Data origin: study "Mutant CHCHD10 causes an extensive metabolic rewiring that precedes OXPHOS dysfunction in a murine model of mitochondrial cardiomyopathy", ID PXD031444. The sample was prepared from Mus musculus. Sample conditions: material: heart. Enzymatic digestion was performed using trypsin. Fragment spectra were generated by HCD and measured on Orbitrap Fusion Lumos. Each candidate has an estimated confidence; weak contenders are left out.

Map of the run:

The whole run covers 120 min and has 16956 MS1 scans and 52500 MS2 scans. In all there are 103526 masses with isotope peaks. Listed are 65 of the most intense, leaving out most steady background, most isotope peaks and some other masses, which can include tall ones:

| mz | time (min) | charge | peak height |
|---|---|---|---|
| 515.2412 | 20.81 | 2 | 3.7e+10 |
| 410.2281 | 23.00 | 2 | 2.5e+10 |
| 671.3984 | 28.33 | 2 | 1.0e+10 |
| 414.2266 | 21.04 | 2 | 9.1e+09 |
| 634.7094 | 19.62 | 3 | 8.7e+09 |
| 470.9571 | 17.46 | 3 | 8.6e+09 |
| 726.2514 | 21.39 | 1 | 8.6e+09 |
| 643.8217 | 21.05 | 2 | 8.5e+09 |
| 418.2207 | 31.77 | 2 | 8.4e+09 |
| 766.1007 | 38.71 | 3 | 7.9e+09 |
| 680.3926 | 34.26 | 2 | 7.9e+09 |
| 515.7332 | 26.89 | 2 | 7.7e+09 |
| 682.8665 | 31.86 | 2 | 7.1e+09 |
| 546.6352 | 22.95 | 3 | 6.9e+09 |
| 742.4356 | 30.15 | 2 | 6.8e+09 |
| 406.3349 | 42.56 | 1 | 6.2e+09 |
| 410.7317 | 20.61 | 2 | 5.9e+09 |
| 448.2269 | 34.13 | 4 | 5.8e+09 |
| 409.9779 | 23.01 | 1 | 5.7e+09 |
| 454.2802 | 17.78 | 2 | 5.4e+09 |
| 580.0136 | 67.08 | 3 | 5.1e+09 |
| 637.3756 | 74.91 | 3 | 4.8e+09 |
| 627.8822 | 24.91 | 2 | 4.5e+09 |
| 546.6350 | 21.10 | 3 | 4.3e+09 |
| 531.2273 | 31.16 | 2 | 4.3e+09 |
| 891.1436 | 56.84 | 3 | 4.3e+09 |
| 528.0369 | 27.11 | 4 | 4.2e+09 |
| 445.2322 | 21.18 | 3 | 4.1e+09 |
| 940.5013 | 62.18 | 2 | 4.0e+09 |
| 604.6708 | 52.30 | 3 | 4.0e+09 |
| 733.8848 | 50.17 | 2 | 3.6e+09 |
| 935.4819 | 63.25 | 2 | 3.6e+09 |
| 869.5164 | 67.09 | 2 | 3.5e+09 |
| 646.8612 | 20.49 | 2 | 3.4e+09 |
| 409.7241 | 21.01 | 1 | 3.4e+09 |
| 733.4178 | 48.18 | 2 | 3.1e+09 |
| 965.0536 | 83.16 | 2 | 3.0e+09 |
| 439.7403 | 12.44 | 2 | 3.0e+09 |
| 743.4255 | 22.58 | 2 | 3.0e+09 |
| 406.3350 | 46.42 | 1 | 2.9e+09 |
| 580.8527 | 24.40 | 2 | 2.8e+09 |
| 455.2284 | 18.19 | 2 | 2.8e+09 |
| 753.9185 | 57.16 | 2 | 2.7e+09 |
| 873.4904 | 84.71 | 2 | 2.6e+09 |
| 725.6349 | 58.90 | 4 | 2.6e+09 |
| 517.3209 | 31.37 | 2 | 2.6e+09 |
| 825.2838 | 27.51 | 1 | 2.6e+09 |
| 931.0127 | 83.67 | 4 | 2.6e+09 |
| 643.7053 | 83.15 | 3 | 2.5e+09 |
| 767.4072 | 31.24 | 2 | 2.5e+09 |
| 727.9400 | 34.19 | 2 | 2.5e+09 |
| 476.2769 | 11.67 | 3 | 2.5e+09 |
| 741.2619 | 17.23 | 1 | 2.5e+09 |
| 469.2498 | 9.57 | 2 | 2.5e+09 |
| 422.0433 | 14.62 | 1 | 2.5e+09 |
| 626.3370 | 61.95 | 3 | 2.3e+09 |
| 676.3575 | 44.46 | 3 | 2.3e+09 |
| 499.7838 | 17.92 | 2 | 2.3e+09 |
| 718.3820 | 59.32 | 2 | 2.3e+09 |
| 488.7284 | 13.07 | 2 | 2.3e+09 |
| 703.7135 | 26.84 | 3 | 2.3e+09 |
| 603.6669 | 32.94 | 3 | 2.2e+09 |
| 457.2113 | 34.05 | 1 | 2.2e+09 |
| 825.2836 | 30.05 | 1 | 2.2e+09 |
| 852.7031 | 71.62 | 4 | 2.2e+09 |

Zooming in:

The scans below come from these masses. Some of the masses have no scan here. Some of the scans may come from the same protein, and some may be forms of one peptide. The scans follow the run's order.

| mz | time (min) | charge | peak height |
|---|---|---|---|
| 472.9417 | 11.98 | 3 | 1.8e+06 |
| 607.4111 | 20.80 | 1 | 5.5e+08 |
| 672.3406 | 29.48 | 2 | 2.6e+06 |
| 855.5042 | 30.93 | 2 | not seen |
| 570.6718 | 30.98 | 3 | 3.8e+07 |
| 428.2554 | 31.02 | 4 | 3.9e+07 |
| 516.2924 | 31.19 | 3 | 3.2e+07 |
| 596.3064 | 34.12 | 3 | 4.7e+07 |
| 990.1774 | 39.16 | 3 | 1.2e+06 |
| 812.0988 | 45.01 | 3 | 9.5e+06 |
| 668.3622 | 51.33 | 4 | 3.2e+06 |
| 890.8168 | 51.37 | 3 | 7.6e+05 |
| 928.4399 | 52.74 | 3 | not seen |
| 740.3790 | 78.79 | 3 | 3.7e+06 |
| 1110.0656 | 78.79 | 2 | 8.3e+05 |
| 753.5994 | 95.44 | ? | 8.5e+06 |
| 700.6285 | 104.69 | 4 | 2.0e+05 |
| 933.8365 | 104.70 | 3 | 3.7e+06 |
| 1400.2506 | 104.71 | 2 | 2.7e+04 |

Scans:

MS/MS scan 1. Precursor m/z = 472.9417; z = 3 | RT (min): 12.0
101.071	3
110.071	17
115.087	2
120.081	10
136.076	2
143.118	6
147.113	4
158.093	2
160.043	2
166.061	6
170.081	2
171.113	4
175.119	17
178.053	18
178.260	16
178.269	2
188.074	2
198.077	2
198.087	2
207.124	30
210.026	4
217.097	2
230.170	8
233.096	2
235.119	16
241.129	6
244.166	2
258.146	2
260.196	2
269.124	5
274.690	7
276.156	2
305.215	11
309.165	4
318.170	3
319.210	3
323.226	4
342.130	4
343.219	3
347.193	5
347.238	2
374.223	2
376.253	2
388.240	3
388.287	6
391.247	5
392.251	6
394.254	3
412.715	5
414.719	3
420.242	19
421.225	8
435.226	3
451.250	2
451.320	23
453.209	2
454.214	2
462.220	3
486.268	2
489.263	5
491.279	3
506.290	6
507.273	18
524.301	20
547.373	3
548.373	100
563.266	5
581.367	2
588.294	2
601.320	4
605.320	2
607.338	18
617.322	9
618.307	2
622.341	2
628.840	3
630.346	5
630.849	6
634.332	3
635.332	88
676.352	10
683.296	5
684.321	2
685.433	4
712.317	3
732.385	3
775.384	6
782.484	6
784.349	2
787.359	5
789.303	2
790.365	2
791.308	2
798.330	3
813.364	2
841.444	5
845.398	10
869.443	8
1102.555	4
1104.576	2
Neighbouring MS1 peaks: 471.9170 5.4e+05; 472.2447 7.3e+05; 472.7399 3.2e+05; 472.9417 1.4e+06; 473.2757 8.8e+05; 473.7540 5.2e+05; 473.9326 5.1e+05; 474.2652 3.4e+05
Likeliest peptide: [TMTpro]-DSQPHPK[TMTpro]
P(correct): 99%
Competing matches: n/a
From: THUMP domain-containing protein 1 (Thumpd1, Q99J36)
Fragment annotation: y2 (548.373), b3 (635.332), int. PH-CO (207.124), y1 (451.320), b1 (420.242), a3 (607.338), b2 (507.273), Imm-H (110.071), int. PH (235.119), cleaved tag (305.215), b3-H2O (617.322), b5 (869.443), y2^2 (274.690), y4 (782.484), a1 (392.251), a5 (841.444), b2-H2O (489.263), y3 (685.433), b4 (732.385), y3^2 (343.219), b5^2 (435.226), Imm-Q (101.071), b3-NH3 (618.307)

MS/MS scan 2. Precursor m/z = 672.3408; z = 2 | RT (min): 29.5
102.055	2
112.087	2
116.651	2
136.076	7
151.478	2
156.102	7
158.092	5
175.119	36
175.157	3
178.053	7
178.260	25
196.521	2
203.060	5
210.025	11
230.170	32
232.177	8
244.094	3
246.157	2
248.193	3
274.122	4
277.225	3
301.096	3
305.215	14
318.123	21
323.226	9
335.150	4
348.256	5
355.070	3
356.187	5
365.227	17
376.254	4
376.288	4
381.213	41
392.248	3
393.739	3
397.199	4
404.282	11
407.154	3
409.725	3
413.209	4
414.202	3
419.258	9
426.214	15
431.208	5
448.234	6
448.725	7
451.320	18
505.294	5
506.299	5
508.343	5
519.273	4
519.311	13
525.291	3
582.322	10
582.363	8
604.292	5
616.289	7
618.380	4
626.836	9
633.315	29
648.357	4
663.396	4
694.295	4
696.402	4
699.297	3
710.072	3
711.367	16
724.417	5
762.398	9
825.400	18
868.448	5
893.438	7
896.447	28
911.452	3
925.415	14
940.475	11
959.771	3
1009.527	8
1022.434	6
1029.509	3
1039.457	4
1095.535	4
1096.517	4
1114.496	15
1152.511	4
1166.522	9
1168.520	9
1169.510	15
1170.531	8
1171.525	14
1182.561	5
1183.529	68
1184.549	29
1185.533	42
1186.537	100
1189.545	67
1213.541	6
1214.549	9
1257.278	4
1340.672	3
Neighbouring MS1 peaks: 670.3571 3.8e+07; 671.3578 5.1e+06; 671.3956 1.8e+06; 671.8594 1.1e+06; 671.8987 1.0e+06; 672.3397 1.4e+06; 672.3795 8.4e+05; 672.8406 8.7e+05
Likeliest peptide: [TMTpro]-NYENALC[Carbamidomethyl]R
P(correct): 99%
Competing matches: n/a
From: Cytochrome c oxidase assembly protein COX19 (Cox19, Q8K0C8)
Fragment annotation: y1 (175.119), y5 (633.315), b5 (896.447), y2-NH3 (318.123), b4 (825.400), b3 (711.367), y7 (925.415), cleaved tag (305.215), b2 (582.322), b1 (419.258), b6 (1009.527), Imm-Y (136.076), y5-NH3 (616.289), y3 (448.234), y1-NH3 (158.092), y3-NH3 (431.208), a5 (868.448), y2 (335.150), y4 (519.273), int. YEN (407.154), Imm-E (102.055), Imm-R-NH3 (112.087)

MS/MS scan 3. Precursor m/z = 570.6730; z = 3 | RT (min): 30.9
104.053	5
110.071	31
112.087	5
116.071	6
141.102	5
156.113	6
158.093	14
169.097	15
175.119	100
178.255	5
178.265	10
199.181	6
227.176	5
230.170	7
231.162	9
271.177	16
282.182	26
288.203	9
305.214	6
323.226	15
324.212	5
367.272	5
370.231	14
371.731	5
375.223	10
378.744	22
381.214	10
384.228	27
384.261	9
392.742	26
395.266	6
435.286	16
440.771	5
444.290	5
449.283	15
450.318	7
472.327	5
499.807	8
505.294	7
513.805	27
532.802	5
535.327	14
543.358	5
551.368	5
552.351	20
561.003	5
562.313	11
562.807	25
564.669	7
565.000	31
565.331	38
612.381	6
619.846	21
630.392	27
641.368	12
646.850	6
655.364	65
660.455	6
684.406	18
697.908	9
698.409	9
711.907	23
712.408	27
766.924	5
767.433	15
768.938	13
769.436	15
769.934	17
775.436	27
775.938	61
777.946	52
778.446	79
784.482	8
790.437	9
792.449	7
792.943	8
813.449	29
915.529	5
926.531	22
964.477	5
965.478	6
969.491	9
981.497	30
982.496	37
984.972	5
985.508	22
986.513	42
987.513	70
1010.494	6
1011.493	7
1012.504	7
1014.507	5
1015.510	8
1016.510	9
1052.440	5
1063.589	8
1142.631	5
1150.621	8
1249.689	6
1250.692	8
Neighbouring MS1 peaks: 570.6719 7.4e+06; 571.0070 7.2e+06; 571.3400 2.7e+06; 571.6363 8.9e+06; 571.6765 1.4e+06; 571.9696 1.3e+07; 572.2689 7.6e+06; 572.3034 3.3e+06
Likeliest peptide: [TMTpro]-RVSHIEDPALIR
P(correct): 99%
Competing matches: n/a
From: NADH dehydrogenase [ubiquinone] 1 beta subcomplex subunit 4 (Ndufb4, Q9CQC7)
Fragment annotation: y1 (175.119), b9^2 (655.364), precursor-NH3^3 isotope (565.331), precursor-NH3^3 (565.000), Imm-H (110.071), y7 (813.449), b3-NH3 (630.392), b4-NH3^2 (384.228), b10^2 isotope (712.408), b6^2 (513.805), int. PAL (282.182), b4^2 (392.742), b7-NH3^2 (562.807), b10^2 (711.907), y8 (926.531), b8^2 (619.846), y5-NH3 (552.351), y6 (684.406), y2-NH3 (271.177), b5^2 (449.283), int. PA (169.097), y1-NH3 (158.093), b7-H2O^2 (562.313), b1^2 (231.162), y2 (288.203), y3-NH3 (384.261), b4 (784.482), y10 (1150.621), y9 (1063.589), y11 isotope (1250.692), precursor-H2O^3 (564.669), b6-NH3^2 (505.294), y11 (1249.689), int. PALI (395.266), int. LI-CO (199.181), b9-NH3^2 (646.850), cleaved tag (305.214), y4 (472.327), b5-NH3^2 (440.771), int. PA-CO (141.102), b2-NH3 (543.358), b3^2 (324.212), Imm-R-NH3 (112.087), int. LI (227.176)

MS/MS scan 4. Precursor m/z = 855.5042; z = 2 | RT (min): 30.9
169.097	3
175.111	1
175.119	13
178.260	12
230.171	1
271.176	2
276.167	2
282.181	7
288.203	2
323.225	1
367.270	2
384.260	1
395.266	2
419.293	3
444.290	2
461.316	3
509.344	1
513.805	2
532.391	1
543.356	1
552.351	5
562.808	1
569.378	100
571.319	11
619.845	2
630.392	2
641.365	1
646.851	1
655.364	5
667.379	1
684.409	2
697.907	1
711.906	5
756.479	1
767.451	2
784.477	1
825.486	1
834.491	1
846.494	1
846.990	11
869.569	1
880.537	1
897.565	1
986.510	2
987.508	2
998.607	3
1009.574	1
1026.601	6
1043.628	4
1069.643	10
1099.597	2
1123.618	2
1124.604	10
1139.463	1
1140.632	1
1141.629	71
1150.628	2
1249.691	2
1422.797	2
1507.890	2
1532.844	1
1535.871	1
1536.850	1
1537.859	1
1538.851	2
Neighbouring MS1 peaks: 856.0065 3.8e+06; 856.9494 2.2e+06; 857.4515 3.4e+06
The same neutral mass as scan 3, at another charge and at about the same time. The peaks in common include that scan's b8^2, b9^2, b10^2, y1, y2, y6, y10 and y11.
Likeliest peptide: [TMTpro]-RVSHIEDPALIR
P(correct): 99%
Competing matches: n/a
From: NADH dehydrogenase [ubiquinone] 1 beta subcomplex subunit 4 (Ndufb4, Q9CQC7)
Fragment annotation: y5 (569.378), b7 (1141.629), y1 (175.119), precursor-NH3^2 (846.990), b7^2 (571.319), b7-NH3 (1124.604), int. PAL (282.181), b6 (1026.601), b9^2 (655.364), b10^2 (711.906), y5-NH3 (552.351), b1 (461.316), a6 (998.607), int. PA (169.097), b7-H2O (1123.618), int. PALI (395.266), y2-NH3 (271.176), y11 (1249.691), b8^2 (619.845), b10 (1422.797), b4-NH3 (767.451), b6^2 (513.805), y2 (288.203), y10 (1150.628), y6 (684.409), b3-NH3 (630.392), b5-NH3 (880.537), precursor-H2O^2 (846.494), b7-NH3^2 (562.808), b4 (784.477), b2-NH3 (543.356), a2 (532.391), b6-NH3 (1009.574), b9-NH3^2 (646.851), y6-NH3 (667.379), a4 (756.479), a5 (869.569), y3-NH3 (384.260), b5 (897.565)

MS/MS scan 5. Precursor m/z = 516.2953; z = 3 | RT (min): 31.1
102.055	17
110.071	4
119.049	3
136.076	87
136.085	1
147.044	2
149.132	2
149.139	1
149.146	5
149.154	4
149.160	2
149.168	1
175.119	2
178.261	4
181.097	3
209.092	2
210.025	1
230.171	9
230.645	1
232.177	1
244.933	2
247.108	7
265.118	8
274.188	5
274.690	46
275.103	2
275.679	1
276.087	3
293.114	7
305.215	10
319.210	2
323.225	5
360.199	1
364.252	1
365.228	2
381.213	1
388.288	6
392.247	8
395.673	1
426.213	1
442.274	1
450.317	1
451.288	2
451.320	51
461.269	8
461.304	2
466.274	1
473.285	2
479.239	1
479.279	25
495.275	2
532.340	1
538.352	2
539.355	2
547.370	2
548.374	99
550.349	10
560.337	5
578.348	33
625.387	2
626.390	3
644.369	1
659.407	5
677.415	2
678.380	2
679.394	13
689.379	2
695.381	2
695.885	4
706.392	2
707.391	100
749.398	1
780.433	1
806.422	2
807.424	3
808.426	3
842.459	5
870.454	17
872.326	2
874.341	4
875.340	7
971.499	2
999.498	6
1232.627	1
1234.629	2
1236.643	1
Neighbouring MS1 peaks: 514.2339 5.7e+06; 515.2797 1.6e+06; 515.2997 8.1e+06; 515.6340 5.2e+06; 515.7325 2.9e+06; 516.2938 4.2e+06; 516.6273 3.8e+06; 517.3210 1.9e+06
Likeliest peptide: [TMTpro]-SSVEYEPK[TMTpro]
P(correct): 90%
Competing matches: n/a
From: Propionyl-CoA carboxylase alpha chain, mitochondrial (Pcca, Q91ZA3)
Fragment annotation: b4 (707.391), y2 (548.374), Imm-Y (136.076), y1 (451.320), y2^2 (274.690), b3 (578.348), b2 (479.279), b5 (870.454), Imm-E (102.055), a4 (679.394), cleaved tag (305.215), a3 (550.349), b2-H2O (461.269), b1 (392.247), int. EY-CO (265.118), int. EY (293.114), b6 (999.498), y3-H2O (659.407), a5 (842.459), b3-H2O (560.337), a2 (451.288), b4-H2O (689.379), int. EY-H2O (275.103), y3 (677.415), a6 (971.499), a1 (364.252)

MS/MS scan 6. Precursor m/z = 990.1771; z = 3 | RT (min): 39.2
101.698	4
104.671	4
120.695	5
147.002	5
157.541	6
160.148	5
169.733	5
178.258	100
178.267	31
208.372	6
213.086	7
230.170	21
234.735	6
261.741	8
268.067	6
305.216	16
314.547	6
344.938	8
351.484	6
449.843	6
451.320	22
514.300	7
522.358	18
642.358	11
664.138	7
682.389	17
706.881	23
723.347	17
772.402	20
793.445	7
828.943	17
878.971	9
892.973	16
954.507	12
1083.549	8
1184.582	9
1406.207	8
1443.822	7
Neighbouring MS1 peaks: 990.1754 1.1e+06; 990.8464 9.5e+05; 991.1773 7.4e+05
Likeliest peptide: [TMTpro]-SSEDK[TMTpro]QEMLQTEGSQC[Carbamidomethyl]AK[TMTpro]
P(correct): 99%
Competing matches: n/a
From: V-type proton ATPase subunit H (Atp6v1h, Q8BVE3)
Fragment annotation: b7^2 (706.881), y1 (451.320), b8^2 (772.402), y2 (522.358), y3 (682.389), b4 (723.347), b9^2 (828.943), cleaved tag (305.216), b10^2 (892.973), y6 (954.507), b6^2 (642.358), y8 (1184.582), y7 (1083.549)

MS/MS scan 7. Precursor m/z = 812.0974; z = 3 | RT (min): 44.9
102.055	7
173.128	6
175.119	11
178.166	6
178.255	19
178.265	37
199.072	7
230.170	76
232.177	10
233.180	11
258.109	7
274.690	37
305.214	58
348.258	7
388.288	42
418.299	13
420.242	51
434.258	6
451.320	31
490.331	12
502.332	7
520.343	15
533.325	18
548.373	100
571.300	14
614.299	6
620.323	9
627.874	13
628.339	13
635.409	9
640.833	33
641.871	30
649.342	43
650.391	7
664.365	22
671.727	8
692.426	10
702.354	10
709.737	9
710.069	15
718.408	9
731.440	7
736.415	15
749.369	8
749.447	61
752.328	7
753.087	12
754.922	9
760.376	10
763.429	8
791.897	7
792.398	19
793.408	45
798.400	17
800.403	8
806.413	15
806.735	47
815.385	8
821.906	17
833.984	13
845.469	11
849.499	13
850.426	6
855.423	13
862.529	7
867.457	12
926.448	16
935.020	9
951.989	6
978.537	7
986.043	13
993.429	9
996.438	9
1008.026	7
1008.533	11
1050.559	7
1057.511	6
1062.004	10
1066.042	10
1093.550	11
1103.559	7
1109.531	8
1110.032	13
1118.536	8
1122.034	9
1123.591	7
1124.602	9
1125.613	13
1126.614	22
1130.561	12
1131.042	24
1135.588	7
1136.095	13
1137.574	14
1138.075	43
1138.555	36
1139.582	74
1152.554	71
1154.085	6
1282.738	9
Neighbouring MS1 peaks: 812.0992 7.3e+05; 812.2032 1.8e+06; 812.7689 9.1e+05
Likeliest peptide: [TMTpro]-DLMEGK[TMTpro]PEAK[TMTpro]DEC[Carbamidomethyl]
P(correct): 99%
Competing matches: n/a
From: Cytochrome c oxidase assembly protein COX19 (Cox19, Q8K0C8)
Fragment annotation: y7 (1152.554), cleaved tag (305.214), b1 (420.242), b4 (793.408), b6^2 (641.871), b3 (664.365), b2 (533.325), y5 (926.448), precursor-NH3^3 (806.413), y4 (855.423), y12^2 isotope (1008.533), b6 (1282.738), b8^2 (754.922), Imm-E (102.055), y12^2 (1008.026), b5 (850.426)

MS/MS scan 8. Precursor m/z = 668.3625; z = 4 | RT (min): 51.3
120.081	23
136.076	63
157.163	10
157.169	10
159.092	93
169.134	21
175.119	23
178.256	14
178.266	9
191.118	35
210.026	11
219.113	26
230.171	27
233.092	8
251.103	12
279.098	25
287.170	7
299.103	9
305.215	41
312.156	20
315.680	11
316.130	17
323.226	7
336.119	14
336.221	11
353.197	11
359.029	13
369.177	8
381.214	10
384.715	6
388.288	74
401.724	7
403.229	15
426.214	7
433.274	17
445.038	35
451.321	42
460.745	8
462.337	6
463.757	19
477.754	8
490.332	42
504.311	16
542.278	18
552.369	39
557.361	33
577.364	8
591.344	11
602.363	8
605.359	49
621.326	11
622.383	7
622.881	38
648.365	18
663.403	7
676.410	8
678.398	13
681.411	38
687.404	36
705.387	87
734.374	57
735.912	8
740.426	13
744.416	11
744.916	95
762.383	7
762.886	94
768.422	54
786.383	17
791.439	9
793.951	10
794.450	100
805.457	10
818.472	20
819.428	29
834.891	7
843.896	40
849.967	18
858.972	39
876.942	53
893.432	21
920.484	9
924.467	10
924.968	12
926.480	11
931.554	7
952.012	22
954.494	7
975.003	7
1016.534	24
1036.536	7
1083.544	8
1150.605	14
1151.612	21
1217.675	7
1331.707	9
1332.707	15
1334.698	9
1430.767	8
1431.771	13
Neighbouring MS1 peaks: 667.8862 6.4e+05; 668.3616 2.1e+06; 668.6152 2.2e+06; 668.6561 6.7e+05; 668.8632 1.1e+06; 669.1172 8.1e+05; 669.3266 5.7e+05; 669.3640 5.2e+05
Likeliest peptide: YDGK[TMTpro]WEVDEMK[TMTpro]ETK[TMTpro]
P(correct): 99%
Competing matches: n/a
From: Calnexin (Canx, P35564)
Fragment annotation: y8^2 (794.450), y7^2 (744.916), Imm-W (159.092), Imm-Y (136.076), b4 (768.422), int. DGK[TMTpro] (605.359), y1 (451.321), cleaved tag (305.215), y9^2 (858.972), y2 (552.369), y3 (681.411), y5^2 (622.881), y6^2 (687.404), y4^2 (557.361), b2 (279.098), y10^2 (952.012), y9-H2O^2 (849.967), b6^2 (542.278), b3 (336.119), y6-H2O^2 (678.398), a4 (740.426), a2 (251.103), int. GK[TMTpro]WE (805.457), int. DGK[TMTpro]W (791.439), int. GK[TMTpro]W (676.410), b5^2 (477.754), y7-H2O^2 (735.912), b6 (1083.544), y3-H2O (663.403), b5 (954.494), b4^2 (384.715)

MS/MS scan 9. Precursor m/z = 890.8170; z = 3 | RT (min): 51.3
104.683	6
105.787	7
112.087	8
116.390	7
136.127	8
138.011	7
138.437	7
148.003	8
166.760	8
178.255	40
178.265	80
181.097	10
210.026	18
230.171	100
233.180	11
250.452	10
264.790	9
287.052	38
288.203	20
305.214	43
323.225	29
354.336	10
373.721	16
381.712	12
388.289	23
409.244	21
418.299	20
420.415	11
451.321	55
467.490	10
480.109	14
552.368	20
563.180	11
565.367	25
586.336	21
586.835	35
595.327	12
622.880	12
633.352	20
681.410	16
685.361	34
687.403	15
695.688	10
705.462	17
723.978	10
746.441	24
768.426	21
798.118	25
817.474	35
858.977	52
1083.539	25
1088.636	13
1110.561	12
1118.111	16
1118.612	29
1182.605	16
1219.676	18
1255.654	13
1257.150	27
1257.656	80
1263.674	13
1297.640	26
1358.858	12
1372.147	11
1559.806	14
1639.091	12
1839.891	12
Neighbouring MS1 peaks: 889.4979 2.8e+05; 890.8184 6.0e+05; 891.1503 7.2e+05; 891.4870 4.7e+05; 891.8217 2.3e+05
The same neutral mass as scan 8, at another charge and at about the same time. Recurring here: scan 8's b4, b6, y1, y2, y3, y5^2, y6^2 and y9^2.
Likeliest peptide: YDGK[TMTpro]WEVDEMK[TMTpro]ETK[TMTpro]
P(correct): 99%
Competing matches: n/a
From: Calnexin (Canx, P35564)
Fragment annotation: y1 (451.321), y9^2 (858.977), cleaved tag (305.214), b8 (1297.640), b6 (1083.539), y12^3 (798.118), b4 (768.426), y2 (552.368), y3 (681.410), b7 (1182.605), y6^2 (687.403), y5^2 (622.880), b13^2 (1110.561)

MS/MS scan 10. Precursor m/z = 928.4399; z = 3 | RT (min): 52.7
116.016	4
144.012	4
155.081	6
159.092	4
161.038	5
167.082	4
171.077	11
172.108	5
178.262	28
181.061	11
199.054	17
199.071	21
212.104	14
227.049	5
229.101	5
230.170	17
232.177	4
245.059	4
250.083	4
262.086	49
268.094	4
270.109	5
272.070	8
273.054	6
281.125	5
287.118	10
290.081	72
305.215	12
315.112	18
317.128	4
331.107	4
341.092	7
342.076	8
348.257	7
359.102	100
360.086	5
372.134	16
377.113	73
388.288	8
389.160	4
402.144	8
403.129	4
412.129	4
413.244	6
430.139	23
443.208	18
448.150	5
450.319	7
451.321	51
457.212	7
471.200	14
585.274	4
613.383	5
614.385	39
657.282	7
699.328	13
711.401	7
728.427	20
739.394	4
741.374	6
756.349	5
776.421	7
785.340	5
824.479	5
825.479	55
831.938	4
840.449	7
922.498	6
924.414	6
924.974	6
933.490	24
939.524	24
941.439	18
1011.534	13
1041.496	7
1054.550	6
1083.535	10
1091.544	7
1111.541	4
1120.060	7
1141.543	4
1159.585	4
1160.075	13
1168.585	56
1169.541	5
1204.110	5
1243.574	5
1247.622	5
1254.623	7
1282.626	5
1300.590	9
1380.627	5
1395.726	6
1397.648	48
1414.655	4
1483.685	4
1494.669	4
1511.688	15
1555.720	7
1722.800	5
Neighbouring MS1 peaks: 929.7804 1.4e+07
Likeliest peptide: C[Carbamidomethyl]ESAPGC[Carbamidomethyl]GVWQRPMIDNPNYK[TMTpro]
P(correct): 99%
Competing matches: n/a
From: Calnexin (Canx, P35564)
Fragment annotation: b3-H2O (359.102), b3 (377.113), b2 (290.081), y17^2 (1168.585), y4 (825.479), y1 (451.321), a2 (262.086), y2 (614.385), y5 (939.524), y12^2 (933.490), b4-H2O (430.139), y3 (728.427), int. PGC[Carbamidomethyl] (315.112), int. PGC[Carbamidomethyl]G (372.134), int. NP (212.104), int. PGC[Carbamidomethyl]GV (471.200), y17-NH3^2 (1160.075), y14^2 (1011.534), cleaved tag (305.215), b2-H2O (272.070), y15^2 (1091.544), int. PMID (457.212), y16^2 (1120.060), int. PGC[Carbamidomethyl]GVW (657.282), y11^2 (840.449), y3-NH3 (711.401), y10^2 (776.421), y4^2 (413.244), int. PG (155.081), y6 (1054.550), y5-NH3 (922.498), y12-NH3^2 (924.974), y9 (1395.726), y19^2 (1247.622), b4 (448.150), int. PM (229.101), y18^2 (1204.110), y16-NH3^2 (1111.541), int. C[Carbamidomethyl]GV (317.128), Imm-W (159.092), y11-NH3^2 (831.938), y17-H2O^2 (1159.585)

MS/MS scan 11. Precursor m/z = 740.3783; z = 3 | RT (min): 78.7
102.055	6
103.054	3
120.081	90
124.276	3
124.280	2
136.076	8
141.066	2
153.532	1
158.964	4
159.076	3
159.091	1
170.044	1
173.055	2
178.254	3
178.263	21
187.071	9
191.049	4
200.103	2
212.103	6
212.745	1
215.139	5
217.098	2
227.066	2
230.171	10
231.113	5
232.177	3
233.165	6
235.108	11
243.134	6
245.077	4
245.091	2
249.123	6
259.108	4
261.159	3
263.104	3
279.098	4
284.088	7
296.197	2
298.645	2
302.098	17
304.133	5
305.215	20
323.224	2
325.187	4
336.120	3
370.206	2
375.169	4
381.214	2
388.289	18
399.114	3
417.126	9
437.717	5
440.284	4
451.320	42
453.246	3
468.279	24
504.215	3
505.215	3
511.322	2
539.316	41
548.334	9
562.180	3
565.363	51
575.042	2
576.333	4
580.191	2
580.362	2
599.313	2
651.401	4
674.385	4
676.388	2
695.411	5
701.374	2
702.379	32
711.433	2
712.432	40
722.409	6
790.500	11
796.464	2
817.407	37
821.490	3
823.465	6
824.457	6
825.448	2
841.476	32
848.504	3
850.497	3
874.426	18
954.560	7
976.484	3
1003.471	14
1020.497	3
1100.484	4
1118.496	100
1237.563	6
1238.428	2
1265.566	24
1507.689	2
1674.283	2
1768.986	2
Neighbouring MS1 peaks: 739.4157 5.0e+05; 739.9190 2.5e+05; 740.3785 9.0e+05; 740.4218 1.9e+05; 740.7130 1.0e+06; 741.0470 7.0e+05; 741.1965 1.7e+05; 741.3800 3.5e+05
Likeliest peptide: [TMTpro]-YAYDGEDFIEFNK[TMTpro]
P(correct): 99%
Competing matches: n/a
From: Zinc-alpha-2-glycoprotein (Azgp1, Q64726)
Fragment annotation: b7 (1118.496), Imm-F (120.081), y2 (565.363), y1 (451.320), b2 (539.316), y3 (712.432), b4 (817.407), b3 (702.379), y4 (841.476), b8 (1265.566), b1 (468.279), cleaved tag (305.215), b5 (874.426), int. DGE (302.098), b6 (1003.471), int. AY (235.108), int. DGED (417.126), int. GE (187.071), y2-NH3 (548.334), Imm-Y (136.076), int. DGE-H2O (284.088), y5 (954.560), y4-H2O (823.465), a8 (1237.563), Imm-E (102.055), int. IE (243.134), int. FI-CO (233.165), y3-NH3 (695.411), int. IE-CO (215.139), a3 (674.385), int. ED (245.077), int. YD (279.098), a1 (440.284), b7-H2O (1100.484), int. FI (261.159), int. GE-CO (159.076), int. YDG (336.120), int. DF (263.104), int. ED-H2O (227.066), a2 (511.322), b10 (1507.689), int. DG (173.055)

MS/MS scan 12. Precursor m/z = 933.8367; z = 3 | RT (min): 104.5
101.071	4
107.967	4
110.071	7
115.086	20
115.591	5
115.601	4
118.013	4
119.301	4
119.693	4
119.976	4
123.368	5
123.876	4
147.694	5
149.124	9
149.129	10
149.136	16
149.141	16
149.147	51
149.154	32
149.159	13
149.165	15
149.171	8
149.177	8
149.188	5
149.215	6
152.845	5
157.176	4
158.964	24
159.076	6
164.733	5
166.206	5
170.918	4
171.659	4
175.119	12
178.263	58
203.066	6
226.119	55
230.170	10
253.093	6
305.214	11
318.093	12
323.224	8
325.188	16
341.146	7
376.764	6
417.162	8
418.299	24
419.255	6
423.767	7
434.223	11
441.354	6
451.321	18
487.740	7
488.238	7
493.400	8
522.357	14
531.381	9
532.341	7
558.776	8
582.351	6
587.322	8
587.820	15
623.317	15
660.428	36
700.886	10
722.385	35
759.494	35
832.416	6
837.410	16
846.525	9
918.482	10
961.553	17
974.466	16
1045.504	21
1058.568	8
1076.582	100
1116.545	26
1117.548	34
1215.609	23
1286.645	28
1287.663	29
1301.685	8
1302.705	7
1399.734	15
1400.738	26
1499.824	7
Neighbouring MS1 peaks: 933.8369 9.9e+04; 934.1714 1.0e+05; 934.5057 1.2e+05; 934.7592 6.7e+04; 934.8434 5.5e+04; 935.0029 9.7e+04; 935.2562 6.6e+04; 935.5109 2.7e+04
Likeliest peptide: [TMTpro]-LLEVSDDPQVLAVAAHDVGEYVR
P(correct): 99%
Competing matches: n/a
From: V-type proton ATPase subunit H (Atp6v1h, Q8BVE3)
Fragment annotation: b7 (1076.582), int. PQ (226.119), b3 (660.428), y6 (722.385), b4 (759.494), y10 isotope (1117.548), y12 (1286.645), y10 (1116.545), b1 (418.299), y11 (1215.609), y9 (1045.504), b6 (961.553), y8 (974.466), int. PQV (325.188), y7 (837.410), y13 (1399.734), y5 (623.317), int. SDD (318.093), y1 (175.119), cleaved tag (305.214), b2 (531.381), b5 (846.525), b9 (1301.685), int. VSDD (417.162), y10^2 (558.776), b7-H2O (1058.568), y8^2 isotope (488.238), int. DPQ (341.146), Imm-H (110.071), y8^2 (487.740), int. SD (203.066), int. HD (253.093), Imm-Q (101.071)

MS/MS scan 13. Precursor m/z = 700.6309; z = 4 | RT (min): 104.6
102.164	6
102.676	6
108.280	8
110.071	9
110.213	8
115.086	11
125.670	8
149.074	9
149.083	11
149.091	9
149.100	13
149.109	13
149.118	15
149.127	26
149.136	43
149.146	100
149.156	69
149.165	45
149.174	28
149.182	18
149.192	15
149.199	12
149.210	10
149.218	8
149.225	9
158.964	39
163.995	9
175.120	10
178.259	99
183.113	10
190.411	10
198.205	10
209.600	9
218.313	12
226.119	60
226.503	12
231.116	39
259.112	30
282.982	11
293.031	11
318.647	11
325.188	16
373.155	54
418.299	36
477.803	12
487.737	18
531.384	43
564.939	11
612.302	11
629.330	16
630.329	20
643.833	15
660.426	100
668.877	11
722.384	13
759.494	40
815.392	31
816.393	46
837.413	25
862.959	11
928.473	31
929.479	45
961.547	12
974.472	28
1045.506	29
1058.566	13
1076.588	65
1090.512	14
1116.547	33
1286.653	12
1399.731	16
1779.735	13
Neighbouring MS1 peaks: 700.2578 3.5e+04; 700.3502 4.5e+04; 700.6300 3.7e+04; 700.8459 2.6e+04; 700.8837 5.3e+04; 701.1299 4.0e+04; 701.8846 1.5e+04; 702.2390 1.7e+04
Same neutral mass as scan 12, at another charge and at about the same time. Shared peaks include scan 12's y6, y7, y8, y8^2, y9, y10, y12 and y13.
Likeliest peptide: [TMTpro]-LLEVSDDPQVLAVAAHDVGEYVR
P(correct): 99%
Competing matches: n/a
From: V-type proton ATPase subunit H (Atp6v1h, Q8BVE3)
Fragment annotation: b3 (660.426), b7 (1076.588), b2 (531.384), b4 (759.494), b1 (418.299), y10 (1116.547), y9 (1045.506), y8 (974.472), y7 (837.413), y8^2 (487.737), y13 (1399.731), int. PQV (325.188), y12^2 (643.833), y6 (722.384), b7-H2O (1058.566), b6 (961.547), y12 (1286.653), y1 (175.120), Imm-H (110.071)

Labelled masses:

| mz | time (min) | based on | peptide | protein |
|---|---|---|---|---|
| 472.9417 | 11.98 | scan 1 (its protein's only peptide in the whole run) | [TMTpro]-DSQPHPK[TMTpro] | Thumpd1 (rests on one peptide) |
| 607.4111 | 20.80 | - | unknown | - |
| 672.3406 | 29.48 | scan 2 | [TMTpro]-NYENALC[Carbamidomethyl]R | Cox19 |
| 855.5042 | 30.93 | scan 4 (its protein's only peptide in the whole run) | [TMTpro]-RVSHIEDPALIR | Ndufb4 (rests on one peptide) |
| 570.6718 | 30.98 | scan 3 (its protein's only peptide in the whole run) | [TMTpro]-RVSHIEDPALIR | Ndufb4 (rests on one peptide) |
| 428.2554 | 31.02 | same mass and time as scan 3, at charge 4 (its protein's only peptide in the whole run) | [TMTpro]-RVSHIEDPALIR | Ndufb4 (rests on one peptide) |
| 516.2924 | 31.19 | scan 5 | [TMTpro]-SSVEYEPK[TMTpro] | Pcca |
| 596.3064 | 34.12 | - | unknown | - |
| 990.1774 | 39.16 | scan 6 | [TMTpro]-SSEDK[TMTpro]QEMLQTEGSQC[Carbamidomethyl]AK[TMTpro] | Atp6v1h |
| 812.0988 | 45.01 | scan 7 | [TMTpro]-DLMEGK[TMTpro]PEAK[TMTpro]DEC[Carbamidomethyl] | Cox19 |
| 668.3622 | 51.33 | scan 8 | YDGK[TMTpro]WEVDEMK[TMTpro]ETK[TMTpro] | Canx |
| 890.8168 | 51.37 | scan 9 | YDGK[TMTpro]WEVDEMK[TMTpro]ETK[TMTpro] | Canx |
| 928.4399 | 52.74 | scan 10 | C[Carbamidomethyl]ESAPGC[Carbamidomethyl]GVWQRPMIDNPNYK[TMTpro] | Canx |
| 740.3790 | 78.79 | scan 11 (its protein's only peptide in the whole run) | [TMTpro]-YAYDGEDFIEFNK[TMTpro] | Azgp1 (rests on one peptide) |
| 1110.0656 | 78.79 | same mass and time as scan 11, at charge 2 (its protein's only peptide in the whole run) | [TMTpro]-YAYDGEDFIEFNK[TMTpro] | Azgp1 (rests on one peptide) |
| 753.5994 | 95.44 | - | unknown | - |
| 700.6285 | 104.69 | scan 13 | [TMTpro]-LLEVSDDPQVLAVAAHDVGEYVR | Atp6v1h |
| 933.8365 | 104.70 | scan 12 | [TMTpro]-LLEVSDDPQVLAVAAHDVGEYVR | Atp6v1h |
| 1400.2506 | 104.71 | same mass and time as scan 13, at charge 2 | [TMTpro]-LLEVSDDPQVLAVAAHDVGEYVR | Atp6v1h |

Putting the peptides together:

- Scans 2 and 7: 2 peptides of Cytochrome c oxidase assembly protein COX19 (Cox19, Q8K0C8). These scans cover residues 45-52 and 80-92 of its 92 residues.
- Scans 6, 12 and 13: 2 peptides of V-type proton ATPase subunit H (Atp6v1h, Q8BVE3). These scans cover residues 58-75 and 397-419 of its 483 residues.
- Scans 8, 9 and 10: 2 peptides of Calnexin (Canx, P35564). These scans cover residues 101-114 and 361-381 of its 591 residues.